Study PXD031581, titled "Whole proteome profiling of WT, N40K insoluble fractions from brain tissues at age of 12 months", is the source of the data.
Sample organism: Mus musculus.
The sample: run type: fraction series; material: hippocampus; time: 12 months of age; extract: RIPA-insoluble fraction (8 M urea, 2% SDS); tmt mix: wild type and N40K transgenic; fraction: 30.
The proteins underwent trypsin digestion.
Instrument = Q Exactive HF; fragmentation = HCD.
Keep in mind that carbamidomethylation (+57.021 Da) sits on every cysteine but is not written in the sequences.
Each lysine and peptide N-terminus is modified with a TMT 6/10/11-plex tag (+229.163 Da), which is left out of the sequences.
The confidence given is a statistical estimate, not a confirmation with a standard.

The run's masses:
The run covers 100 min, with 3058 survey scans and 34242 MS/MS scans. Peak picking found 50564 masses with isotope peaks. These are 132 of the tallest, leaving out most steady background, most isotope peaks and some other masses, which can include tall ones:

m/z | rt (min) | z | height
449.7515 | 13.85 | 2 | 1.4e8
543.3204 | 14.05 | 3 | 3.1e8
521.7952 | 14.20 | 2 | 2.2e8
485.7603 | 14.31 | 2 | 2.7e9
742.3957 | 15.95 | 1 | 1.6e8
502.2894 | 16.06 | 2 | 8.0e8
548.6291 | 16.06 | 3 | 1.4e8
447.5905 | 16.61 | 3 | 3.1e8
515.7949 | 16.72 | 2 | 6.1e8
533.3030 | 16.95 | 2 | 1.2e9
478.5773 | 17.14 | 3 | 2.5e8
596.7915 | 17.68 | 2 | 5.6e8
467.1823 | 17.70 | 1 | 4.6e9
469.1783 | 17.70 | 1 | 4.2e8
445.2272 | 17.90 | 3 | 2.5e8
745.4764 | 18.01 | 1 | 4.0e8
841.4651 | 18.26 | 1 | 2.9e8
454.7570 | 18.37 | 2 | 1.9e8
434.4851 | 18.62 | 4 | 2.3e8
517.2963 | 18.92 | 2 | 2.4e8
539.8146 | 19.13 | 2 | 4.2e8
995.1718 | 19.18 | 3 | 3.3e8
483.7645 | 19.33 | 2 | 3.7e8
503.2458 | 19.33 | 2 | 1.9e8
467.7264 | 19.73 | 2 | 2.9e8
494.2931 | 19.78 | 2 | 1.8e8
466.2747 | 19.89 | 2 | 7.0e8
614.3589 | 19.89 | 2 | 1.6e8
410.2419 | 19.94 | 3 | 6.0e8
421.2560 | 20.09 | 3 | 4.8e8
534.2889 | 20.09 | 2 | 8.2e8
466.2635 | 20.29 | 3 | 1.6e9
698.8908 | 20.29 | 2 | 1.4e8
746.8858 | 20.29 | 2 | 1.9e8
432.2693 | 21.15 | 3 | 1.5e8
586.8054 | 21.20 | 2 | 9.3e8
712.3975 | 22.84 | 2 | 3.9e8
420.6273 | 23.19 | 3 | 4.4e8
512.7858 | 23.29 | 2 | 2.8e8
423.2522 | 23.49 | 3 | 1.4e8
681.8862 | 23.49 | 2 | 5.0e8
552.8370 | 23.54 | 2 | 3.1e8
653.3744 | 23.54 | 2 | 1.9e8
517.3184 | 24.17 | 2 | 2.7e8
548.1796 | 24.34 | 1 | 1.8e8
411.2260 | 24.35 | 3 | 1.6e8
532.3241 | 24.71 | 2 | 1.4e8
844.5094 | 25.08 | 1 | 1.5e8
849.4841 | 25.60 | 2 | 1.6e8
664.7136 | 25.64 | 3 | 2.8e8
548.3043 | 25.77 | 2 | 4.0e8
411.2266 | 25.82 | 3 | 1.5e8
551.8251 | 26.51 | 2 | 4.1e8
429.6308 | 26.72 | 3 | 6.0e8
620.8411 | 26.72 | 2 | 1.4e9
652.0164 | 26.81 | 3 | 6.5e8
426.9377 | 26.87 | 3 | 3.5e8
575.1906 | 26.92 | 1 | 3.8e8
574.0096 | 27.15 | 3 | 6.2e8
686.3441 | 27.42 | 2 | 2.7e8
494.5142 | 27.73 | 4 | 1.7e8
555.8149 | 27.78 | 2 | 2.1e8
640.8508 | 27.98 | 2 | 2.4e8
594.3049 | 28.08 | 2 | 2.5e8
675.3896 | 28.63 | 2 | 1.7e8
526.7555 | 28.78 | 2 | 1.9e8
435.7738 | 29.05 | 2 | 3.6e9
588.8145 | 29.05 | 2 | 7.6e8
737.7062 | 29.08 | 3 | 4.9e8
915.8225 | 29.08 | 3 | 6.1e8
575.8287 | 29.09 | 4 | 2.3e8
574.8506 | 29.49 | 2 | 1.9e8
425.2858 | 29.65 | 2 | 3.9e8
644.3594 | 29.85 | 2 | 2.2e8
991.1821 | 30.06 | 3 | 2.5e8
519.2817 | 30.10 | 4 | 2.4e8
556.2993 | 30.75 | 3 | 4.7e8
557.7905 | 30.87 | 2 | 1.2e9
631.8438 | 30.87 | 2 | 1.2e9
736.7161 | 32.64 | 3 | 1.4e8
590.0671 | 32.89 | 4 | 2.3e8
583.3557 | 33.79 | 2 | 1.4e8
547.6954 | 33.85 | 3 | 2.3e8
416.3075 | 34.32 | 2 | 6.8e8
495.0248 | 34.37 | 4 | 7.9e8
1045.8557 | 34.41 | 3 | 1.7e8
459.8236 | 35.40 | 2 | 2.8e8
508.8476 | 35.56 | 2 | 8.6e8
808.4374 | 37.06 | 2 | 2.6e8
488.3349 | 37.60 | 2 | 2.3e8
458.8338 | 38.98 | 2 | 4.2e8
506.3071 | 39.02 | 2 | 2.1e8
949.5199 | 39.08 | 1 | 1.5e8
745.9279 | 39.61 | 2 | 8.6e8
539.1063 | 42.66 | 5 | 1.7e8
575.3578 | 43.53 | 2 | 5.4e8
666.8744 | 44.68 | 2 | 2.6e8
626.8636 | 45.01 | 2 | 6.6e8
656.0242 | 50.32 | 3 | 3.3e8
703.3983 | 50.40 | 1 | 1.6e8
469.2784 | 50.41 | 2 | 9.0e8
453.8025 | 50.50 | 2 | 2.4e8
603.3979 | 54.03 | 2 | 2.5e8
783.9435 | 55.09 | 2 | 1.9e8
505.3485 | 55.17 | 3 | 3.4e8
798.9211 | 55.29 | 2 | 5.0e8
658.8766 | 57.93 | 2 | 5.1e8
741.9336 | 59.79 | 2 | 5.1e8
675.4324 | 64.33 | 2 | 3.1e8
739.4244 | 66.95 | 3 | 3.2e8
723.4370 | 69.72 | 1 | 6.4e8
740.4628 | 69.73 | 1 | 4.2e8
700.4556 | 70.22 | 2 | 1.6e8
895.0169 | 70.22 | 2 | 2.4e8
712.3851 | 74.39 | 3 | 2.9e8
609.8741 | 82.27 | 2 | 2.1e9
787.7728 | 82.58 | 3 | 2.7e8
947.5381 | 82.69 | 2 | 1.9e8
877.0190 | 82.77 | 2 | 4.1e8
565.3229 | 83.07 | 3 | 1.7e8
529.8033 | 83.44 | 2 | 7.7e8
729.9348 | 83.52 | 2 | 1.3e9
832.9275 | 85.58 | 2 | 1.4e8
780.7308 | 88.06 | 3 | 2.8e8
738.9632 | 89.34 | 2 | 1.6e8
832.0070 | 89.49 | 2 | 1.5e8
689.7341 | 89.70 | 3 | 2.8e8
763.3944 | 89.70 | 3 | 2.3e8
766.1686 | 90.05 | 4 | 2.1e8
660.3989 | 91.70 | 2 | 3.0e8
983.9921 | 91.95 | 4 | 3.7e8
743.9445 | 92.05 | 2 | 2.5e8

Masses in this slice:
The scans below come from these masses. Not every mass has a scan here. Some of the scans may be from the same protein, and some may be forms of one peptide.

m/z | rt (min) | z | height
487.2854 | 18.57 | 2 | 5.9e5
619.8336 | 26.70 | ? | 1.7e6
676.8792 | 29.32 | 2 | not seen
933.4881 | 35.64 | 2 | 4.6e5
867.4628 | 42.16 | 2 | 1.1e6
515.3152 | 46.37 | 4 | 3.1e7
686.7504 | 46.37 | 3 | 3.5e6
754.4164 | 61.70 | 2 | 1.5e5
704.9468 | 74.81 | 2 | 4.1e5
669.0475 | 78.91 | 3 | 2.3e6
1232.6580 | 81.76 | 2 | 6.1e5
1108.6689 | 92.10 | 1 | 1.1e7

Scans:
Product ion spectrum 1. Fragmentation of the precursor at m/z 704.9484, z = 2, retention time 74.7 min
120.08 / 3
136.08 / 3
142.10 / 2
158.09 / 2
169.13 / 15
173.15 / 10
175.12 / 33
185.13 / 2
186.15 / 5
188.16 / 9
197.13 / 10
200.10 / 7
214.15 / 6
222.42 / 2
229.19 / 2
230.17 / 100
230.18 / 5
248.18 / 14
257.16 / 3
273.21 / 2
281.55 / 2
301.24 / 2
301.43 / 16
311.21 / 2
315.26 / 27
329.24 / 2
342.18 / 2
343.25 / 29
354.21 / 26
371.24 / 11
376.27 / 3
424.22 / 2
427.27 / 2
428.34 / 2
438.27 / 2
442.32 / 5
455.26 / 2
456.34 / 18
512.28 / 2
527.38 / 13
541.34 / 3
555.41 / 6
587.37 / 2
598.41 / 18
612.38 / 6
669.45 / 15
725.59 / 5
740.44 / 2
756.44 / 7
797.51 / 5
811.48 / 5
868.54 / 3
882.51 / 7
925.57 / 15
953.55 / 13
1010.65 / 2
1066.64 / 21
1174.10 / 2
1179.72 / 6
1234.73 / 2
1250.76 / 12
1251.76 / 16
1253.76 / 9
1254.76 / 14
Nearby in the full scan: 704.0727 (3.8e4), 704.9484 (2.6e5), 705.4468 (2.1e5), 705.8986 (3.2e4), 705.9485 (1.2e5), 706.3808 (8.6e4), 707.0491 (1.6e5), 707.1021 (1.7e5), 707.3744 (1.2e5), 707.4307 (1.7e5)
Peptide matches:
  LIAAAQAGLPVR	99%
Protein: RalBP1-associated Eps domain-containing protein 2 (Reps2, Q80XA6)
Fragment annotation: 158.09 y1-NH3 | 169.13 int. PV-CO | 175.12 y1 | 185.13 int. IA | 197.13 int. PV | 200.10 int. AQ | 230.17 whole tag | 257.16 y2-NH3 | 315.26 a1 | 342.18 int. AAAQ | 343.25 b1 | 354.21 y3-NH3 | 371.24 y3 | 428.34 a2 | 456.34 b2 | 527.38 b3 | 541.34 y5 | 598.41 b4 | 612.38 y6 | 669.45 b5 | 740.44 y7 | 797.51 b6 | 811.48 y8 | 868.54 b7 | 882.51 y9 | 925.57 b8 | 953.55 y10 | 1066.64 y11

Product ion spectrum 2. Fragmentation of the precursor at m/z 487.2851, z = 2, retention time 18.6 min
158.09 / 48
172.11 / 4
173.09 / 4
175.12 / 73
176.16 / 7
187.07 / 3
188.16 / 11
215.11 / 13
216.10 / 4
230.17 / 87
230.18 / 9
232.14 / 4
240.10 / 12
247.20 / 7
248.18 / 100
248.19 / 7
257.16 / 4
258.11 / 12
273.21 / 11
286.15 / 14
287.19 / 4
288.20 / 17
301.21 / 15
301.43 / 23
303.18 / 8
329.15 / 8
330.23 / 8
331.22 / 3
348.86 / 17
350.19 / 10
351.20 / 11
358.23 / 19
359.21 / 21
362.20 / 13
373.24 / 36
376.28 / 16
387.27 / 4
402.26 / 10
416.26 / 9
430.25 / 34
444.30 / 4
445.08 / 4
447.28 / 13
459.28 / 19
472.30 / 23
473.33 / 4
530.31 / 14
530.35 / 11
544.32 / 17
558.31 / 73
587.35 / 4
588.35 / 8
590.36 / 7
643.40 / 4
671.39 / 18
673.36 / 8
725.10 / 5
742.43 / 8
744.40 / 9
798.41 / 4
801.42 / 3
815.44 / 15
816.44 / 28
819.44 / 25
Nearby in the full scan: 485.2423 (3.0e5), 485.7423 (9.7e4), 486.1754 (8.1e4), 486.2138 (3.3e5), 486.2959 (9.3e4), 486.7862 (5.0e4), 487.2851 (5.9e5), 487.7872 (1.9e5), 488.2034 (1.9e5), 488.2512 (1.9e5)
Peptide matches:
  AEQIAGR	99%
Protein: Phytanoyl-CoA hydroxylase-interacting protein (Phyhip, Q8K0S0)
Fragment annotation: 158.09 y1-NH3 | 175.12 y1 | 215.11 y2-NH3 | 230.17 whole tag | 232.14 y2 | 273.21 a1 | 286.15 y3-NH3 | 301.21 b1 | 303.18 y3 | 402.26 a2 | 416.26 y4 | 430.25 b2 | 530.31 a3 | 544.32 y5 | 558.31 b3 | 643.40 a4 | 671.39 b4 | 673.36 y6 | 742.43 b5

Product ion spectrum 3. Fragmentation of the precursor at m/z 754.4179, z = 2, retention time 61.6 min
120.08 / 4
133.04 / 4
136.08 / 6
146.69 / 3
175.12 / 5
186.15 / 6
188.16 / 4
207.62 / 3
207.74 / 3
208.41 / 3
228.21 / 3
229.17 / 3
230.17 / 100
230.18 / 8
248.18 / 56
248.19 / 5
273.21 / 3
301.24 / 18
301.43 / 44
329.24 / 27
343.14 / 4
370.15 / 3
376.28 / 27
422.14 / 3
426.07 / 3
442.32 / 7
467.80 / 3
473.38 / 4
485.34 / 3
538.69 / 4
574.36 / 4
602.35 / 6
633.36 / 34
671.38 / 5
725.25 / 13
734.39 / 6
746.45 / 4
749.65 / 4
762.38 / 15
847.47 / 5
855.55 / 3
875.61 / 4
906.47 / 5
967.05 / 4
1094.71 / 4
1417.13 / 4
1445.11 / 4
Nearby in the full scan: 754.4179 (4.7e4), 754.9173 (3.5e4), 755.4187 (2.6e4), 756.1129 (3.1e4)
Peptide matches:
  VLCCLPCK	99%
Protein: Volume-regulated anion channel subunit LRRC8B (Lrrc8b, Q5DU41)
Fragment annotation: 133.04 imm. C(cam) | 230.17 whole tag | 301.24 a1 | 329.24 b1 | 376.28 y1 | 442.32 b2 | 574.36 a3 | 602.35 b3 | 633.36 y3 | 734.39 a4 | 746.45 y4 | 762.38 b4 | 906.47 y5

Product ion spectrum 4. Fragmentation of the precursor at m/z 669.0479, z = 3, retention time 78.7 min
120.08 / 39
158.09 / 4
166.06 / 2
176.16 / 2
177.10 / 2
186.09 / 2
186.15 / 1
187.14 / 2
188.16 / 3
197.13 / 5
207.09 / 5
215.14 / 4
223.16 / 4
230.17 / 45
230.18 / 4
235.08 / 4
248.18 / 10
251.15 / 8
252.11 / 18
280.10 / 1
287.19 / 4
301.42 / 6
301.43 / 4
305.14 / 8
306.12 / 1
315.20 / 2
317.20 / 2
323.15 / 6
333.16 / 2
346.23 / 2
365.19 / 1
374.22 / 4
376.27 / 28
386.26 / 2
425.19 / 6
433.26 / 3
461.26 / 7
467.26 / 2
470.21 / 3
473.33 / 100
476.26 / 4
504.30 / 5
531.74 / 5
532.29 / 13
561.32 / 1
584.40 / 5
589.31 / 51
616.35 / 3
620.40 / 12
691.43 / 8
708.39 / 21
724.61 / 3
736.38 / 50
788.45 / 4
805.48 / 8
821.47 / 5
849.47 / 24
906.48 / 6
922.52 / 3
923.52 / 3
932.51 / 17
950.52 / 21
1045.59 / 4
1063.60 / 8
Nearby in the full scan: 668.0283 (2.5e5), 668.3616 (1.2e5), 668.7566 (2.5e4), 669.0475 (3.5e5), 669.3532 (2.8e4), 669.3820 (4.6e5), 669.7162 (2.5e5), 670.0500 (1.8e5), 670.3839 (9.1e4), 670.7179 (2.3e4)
Peptide matches:
  GSSAGFLTLHNAFPK	99%
Protein: Voltage-dependent calcium channel gamma-8 subunit (Cacng8, Q8VHW2)
Fragment annotation: 120.08 imm. F | 158.09 int. NA-CO | 186.09 int. NA | 187.14 int. LT-CO | 197.13 int. LT-H2O | 215.14 int. LT | 223.16 int. LH-CO | 230.17 whole tag | 251.15 int. LH | 252.11 int. HN | 287.19 b1 | 323.15 int. HNA | 333.16 int. NAF | 346.23 a2 | 365.19 int. LHN | 374.22 b2 | 376.27 y1 | 433.26 a3 | 461.26 b3 | 470.21 int. HNAF | 473.33 y2 | 504.30 a4 | 532.29 b4 | 561.32 a5 | 589.31 b5 | 620.40 y3 | 691.43 y4 | 708.39 a6 | 736.38 b6 | 788.45 y5-NH3 | 805.48 y5 | 821.47 a7 | 849.47 b7 | 922.52 a8 | 923.52 a8 isotope | 932.51 b8-H2O | 950.52 b8 | 1045.59 b9-H2O | 1063.60 b9

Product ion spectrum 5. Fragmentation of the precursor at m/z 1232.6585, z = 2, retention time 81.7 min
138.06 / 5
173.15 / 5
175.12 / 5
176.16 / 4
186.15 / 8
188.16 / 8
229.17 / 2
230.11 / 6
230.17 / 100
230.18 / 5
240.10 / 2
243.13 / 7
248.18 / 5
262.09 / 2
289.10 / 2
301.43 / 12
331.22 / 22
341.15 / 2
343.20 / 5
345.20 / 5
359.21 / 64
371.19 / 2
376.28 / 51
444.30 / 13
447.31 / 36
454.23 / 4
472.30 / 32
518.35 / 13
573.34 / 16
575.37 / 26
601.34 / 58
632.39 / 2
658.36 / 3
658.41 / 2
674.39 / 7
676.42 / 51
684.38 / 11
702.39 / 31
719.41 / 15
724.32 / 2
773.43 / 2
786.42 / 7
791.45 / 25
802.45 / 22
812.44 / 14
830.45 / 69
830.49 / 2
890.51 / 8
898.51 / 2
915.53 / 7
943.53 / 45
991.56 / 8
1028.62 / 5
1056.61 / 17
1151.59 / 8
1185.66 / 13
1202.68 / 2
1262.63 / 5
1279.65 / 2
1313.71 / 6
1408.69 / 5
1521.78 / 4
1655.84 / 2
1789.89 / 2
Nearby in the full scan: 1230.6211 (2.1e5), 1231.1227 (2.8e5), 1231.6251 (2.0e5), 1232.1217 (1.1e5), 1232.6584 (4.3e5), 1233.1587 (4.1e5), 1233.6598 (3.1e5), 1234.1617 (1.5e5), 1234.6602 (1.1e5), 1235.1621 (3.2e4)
Peptide matches:
  ELETQLLEQCTVDTGAAK	99%
Protein: Actin-related protein 10 (Actr10, Q9QZB7)
Fragment annotation: 230.11 int. TQ | 230.17 whole tag | 243.13 int. LE | 262.09 int. CT | 289.10 int. QC | 331.22 a1 | 343.20 int. TQL | 359.21 b1 | 371.19 int. LEQ | 376.28 y1 | 444.30 a2 | 447.31 y2 | 472.30 b2 | 518.35 y3 | 573.34 a3 | 575.37 y4 | 601.34 b3 | 658.41 y5-H2O | 674.39 a4 | 676.42 y5 | 684.38 b4-H2O | 702.39 b4 | 773.43 y6-H2O | 791.45 y6 | 802.45 a5 | 812.44 b5-H2O | 830.45 b5 | 890.51 y7 | 915.53 a6 | 943.53 b6 | 991.56 y8 | 1028.62 a7 | 1056.61 b7 | 1151.59 y9 | 1185.66 b8 | 1262.63 y10-NH3 | 1279.65 y10 | 1313.71 b9 | 1408.69 y11 | 1521.78 y12 | 1655.84 b12-H2O

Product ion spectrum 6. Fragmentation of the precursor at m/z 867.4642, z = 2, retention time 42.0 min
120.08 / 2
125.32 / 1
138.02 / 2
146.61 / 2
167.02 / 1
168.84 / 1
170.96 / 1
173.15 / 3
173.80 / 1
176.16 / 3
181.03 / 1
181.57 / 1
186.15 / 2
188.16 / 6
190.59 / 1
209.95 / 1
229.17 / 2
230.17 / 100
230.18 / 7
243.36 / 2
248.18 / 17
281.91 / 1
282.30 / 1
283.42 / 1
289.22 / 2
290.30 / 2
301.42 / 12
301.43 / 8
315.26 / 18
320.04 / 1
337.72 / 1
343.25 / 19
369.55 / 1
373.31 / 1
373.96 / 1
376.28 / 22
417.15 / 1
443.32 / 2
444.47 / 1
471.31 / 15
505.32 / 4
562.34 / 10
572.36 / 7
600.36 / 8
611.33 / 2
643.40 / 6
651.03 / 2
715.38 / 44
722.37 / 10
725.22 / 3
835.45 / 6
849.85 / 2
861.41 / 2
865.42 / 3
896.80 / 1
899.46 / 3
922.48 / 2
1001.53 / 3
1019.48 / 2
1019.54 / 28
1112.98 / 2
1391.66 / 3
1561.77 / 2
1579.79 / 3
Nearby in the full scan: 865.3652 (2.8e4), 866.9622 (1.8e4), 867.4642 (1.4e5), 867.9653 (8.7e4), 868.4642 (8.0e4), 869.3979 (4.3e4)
Peptide matches:
  IQEDPSLCGEK	99%
Protein: COMM domain-containing protein 9 (Commd9, Q8K2Q0)
Fragment annotation: 230.17 whole tag | 315.26 a1 | 343.25 b1 | 376.28 y1 | 443.32 a2 | 471.31 b2 | 505.32 y2 | 562.34 y3 | 572.36 a3 | 600.36 b3 | 715.38 b4 | 722.37 y4 | 835.45 y5 | 899.46 b6 | 922.48 y6 | 1001.53 y7-H2O | 1019.54 y7 | 1391.66 y10

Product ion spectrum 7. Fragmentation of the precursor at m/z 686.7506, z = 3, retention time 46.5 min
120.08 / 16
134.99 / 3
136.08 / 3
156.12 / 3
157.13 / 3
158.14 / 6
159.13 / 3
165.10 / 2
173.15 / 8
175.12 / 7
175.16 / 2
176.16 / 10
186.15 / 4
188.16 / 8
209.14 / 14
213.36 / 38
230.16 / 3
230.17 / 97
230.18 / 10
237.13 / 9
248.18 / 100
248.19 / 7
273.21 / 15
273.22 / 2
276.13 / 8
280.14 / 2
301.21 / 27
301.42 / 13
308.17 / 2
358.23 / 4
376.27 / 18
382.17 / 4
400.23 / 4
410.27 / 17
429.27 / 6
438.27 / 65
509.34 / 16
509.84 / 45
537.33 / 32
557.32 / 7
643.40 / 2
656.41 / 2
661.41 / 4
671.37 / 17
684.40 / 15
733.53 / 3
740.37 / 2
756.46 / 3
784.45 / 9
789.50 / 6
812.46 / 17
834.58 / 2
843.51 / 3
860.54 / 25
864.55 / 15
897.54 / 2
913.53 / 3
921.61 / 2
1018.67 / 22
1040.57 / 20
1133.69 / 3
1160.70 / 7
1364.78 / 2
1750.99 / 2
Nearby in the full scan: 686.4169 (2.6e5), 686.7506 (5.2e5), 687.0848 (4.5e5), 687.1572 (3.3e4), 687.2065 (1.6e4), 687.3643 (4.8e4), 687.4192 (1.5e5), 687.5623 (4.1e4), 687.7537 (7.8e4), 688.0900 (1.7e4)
Peptide matches:
  AHVFQIDPSTKK	99%
Protein: Homer protein homolog 2 (Homer2, Q9QWW1)
Fragment annotation: 120.08 imm. F | 209.14 int. HV-CO | 230.17 whole tag | 237.13 int. HV | 273.21 a1 | 276.13 int. FQ | 301.21 b1 | 376.27 y1 | 410.27 a2 | 438.27 b2 | 509.34 a3 | 509.84 y5 2+ | 537.33 b3 | 643.40 int. PSTK | 656.41 a4 | 684.40 b4 | 733.53 y2 | 812.46 b5 | 834.58 y3 | 921.61 y4 | 1018.67 y5 | 1040.57 b7 | 1133.69 y6

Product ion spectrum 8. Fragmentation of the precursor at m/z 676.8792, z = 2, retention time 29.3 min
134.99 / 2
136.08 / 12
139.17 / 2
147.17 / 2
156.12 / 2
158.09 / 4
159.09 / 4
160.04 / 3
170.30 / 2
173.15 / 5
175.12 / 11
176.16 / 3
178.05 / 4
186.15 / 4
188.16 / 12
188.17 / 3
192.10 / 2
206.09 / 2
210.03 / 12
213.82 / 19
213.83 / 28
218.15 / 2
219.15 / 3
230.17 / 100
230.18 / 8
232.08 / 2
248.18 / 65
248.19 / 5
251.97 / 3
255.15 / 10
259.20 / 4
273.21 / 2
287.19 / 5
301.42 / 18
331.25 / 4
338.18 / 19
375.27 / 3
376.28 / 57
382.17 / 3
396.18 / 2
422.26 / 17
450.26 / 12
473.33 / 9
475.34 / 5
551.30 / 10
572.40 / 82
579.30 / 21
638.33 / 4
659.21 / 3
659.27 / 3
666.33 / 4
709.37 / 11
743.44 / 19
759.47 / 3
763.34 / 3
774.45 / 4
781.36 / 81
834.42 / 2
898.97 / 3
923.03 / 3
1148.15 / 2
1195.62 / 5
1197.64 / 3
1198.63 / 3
Peptide matches:
  GYESDPVK	99%
Protein: DNA topoisomerase 2-beta (Top2b, Q64511)
Fragment annotation: 136.08 imm. Y | 230.17 whole tag | 259.20 a1 | 287.19 b1 | 376.28 y1 | 422.26 a2 | 450.26 b2 | 475.34 y2 | 551.30 a3 | 572.40 y3 | 579.30 b3 | 638.33 a4 | 666.33 b4 | 763.34 b5-H2O | 774.45 y5 | 781.36 b5

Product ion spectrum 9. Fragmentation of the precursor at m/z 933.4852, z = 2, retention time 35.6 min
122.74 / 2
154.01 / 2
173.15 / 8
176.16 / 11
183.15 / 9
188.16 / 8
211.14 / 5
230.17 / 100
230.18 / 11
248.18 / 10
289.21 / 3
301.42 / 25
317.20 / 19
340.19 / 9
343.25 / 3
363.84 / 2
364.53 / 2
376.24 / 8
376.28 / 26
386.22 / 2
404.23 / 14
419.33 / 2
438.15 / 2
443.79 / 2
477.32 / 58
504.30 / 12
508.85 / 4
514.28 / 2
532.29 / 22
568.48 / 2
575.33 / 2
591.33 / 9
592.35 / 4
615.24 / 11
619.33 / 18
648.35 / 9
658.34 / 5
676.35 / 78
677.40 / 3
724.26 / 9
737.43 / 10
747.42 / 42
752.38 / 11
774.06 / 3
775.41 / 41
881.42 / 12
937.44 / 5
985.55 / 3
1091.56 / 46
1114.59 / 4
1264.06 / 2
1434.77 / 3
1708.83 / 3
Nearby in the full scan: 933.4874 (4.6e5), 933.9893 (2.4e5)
Peptide matches:
  SSQSGVPLECDTK	99%
Protein: Deoxynucleotidyltransferase terminal-interacting protein 2 (Dnttip2, Q8R2M2)
Fragment annotation: 183.15 int. PL-CO | 211.14 int. PL | 230.17 whole tag | 289.21 a1 | 317.20 b1 | 340.19 int. PLE | 376.24 a2 | 376.28 y1 | 386.22 b2-H2O | 404.23 b2 | 477.32 y2 | 504.30 a3 | 514.28 b3-H2O | 532.29 b3 | 575.33 y3-NH3 | 591.33 a4 | 592.35 y3 | 615.24 int. PLECD | 619.33 b4 | 648.35 a5 | 658.34 b5-H2O | 676.35 b5 | 747.42 a6 | 752.38 y4 | 775.41 b6 | 881.42 y5 | 985.55 b8 | 1091.56 y7 | 1114.59 b9

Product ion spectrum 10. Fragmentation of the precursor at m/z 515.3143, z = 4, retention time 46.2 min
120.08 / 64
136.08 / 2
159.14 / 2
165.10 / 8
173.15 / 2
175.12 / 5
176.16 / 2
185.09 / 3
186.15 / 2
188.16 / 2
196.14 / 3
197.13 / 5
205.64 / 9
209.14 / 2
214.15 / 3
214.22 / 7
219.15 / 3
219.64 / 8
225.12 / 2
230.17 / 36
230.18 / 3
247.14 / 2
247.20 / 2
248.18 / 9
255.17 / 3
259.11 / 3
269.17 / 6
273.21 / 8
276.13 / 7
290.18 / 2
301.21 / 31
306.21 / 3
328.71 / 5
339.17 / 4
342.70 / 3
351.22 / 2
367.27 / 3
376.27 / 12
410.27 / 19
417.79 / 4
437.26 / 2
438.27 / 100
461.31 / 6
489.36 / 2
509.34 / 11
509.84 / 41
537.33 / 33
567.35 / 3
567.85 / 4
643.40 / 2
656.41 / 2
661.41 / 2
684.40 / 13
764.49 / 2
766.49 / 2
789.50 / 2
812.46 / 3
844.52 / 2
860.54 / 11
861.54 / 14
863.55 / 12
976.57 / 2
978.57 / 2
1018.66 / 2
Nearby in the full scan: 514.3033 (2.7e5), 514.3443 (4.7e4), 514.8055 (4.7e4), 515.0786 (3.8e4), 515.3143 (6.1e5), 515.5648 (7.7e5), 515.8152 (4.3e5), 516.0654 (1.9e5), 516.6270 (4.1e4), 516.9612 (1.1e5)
Same neutral mass as scan 7, at another charge and at about the same time. Recurring here: that scan's b1, b2, b3, b4, b5, y1, y5 and y5 2+.
Peptide matches:
  AHVFQIDPSTKK	99%
Protein: Homer protein homolog 2 (Homer2, Q9QWW1)
Fragment annotation: 120.08 imm. F | 185.09 int. PS | 219.15 int. VF-CO | 219.64 b2 2+ | 230.17 whole tag | 247.14 int. VF | 269.17 b3 2+ | 273.21 a1 | 276.13 int. FQ | 301.21 b1 | 342.70 b4 2+ | 367.27 y2 2+ | 376.27 y1 | 410.27 a2 | 417.79 y3 2+ | 438.27 b2 | 461.31 y4 2+ | 509.34 a3 | 509.84 y5 2+ | 537.33 b3 | 567.35 y6 2+ | 567.85 y6 2+ isotope | 643.40 int. PSTK | 656.41 a4 | 684.40 b4 | 812.46 b5 | 1018.66 y5

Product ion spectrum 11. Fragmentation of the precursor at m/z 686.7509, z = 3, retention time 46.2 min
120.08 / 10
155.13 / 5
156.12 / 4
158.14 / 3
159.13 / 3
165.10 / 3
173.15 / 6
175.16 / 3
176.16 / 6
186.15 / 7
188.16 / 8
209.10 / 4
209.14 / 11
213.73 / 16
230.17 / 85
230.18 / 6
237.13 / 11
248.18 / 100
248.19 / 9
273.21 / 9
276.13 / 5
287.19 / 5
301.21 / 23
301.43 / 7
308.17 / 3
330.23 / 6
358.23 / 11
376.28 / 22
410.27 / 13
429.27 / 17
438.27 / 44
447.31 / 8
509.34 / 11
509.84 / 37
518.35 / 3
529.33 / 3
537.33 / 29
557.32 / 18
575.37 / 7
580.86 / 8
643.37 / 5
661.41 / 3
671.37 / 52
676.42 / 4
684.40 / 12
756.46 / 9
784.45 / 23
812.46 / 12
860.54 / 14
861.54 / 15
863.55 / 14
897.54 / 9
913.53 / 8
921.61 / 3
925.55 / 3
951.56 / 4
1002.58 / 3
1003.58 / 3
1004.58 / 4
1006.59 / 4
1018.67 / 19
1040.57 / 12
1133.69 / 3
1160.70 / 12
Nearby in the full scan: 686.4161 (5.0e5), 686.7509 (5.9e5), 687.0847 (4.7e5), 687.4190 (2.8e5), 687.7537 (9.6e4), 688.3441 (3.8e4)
The same precursor as scan 7 and at about the same time. The peaks in common include scan 7's b4, b5, b7, y1, y4, y5, y5 2+ and y6.
Peptide matches:
  AHVFQIDPSTKK	99%
Protein: Homer protein homolog 2 (Homer2, Q9QWW1)
Fragment annotation: 120.08 imm. F | 230.17 whole tag | 273.21 a1 | 301.21 b1 | 376.28 y1 | 410.27 a2 | 438.27 b2 | 509.34 a3 | 509.84 y5 2+ | 537.33 b3 | 684.40 b4 | 812.46 b5 | 921.61 y4 | 925.55 b6 | 1018.67 y5 | 1040.57 b7 | 1133.69 y6

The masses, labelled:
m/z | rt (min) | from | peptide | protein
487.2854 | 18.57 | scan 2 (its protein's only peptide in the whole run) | AEQIAGR | Phyhip (rests on one peptide)
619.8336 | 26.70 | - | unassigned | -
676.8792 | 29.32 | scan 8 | GYESDPVK | Top2b
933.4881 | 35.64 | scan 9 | SSQSGVPLECDTK | Dnttip2
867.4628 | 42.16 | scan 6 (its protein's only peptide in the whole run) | IQEDPSLCGEK | Commd9 (rests on one peptide)
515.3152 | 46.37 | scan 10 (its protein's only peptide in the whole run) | AHVFQIDPSTKK | Homer2 (rests on one peptide)
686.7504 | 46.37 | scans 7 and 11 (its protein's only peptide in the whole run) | AHVFQIDPSTKK | Homer2 (rests on one peptide)
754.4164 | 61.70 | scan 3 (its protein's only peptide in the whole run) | VLCCLPCK | Lrrc8b (rests on one peptide)
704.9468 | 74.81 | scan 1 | LIAAAQAGLPVR | Reps2
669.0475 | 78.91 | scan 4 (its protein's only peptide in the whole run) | GSSAGFLTLHNAFPK | Cacng8 (rests on one peptide)
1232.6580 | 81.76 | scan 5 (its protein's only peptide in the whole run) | ELETQLLEQCTVDTGAAK | Actr10 (rests on one peptide)
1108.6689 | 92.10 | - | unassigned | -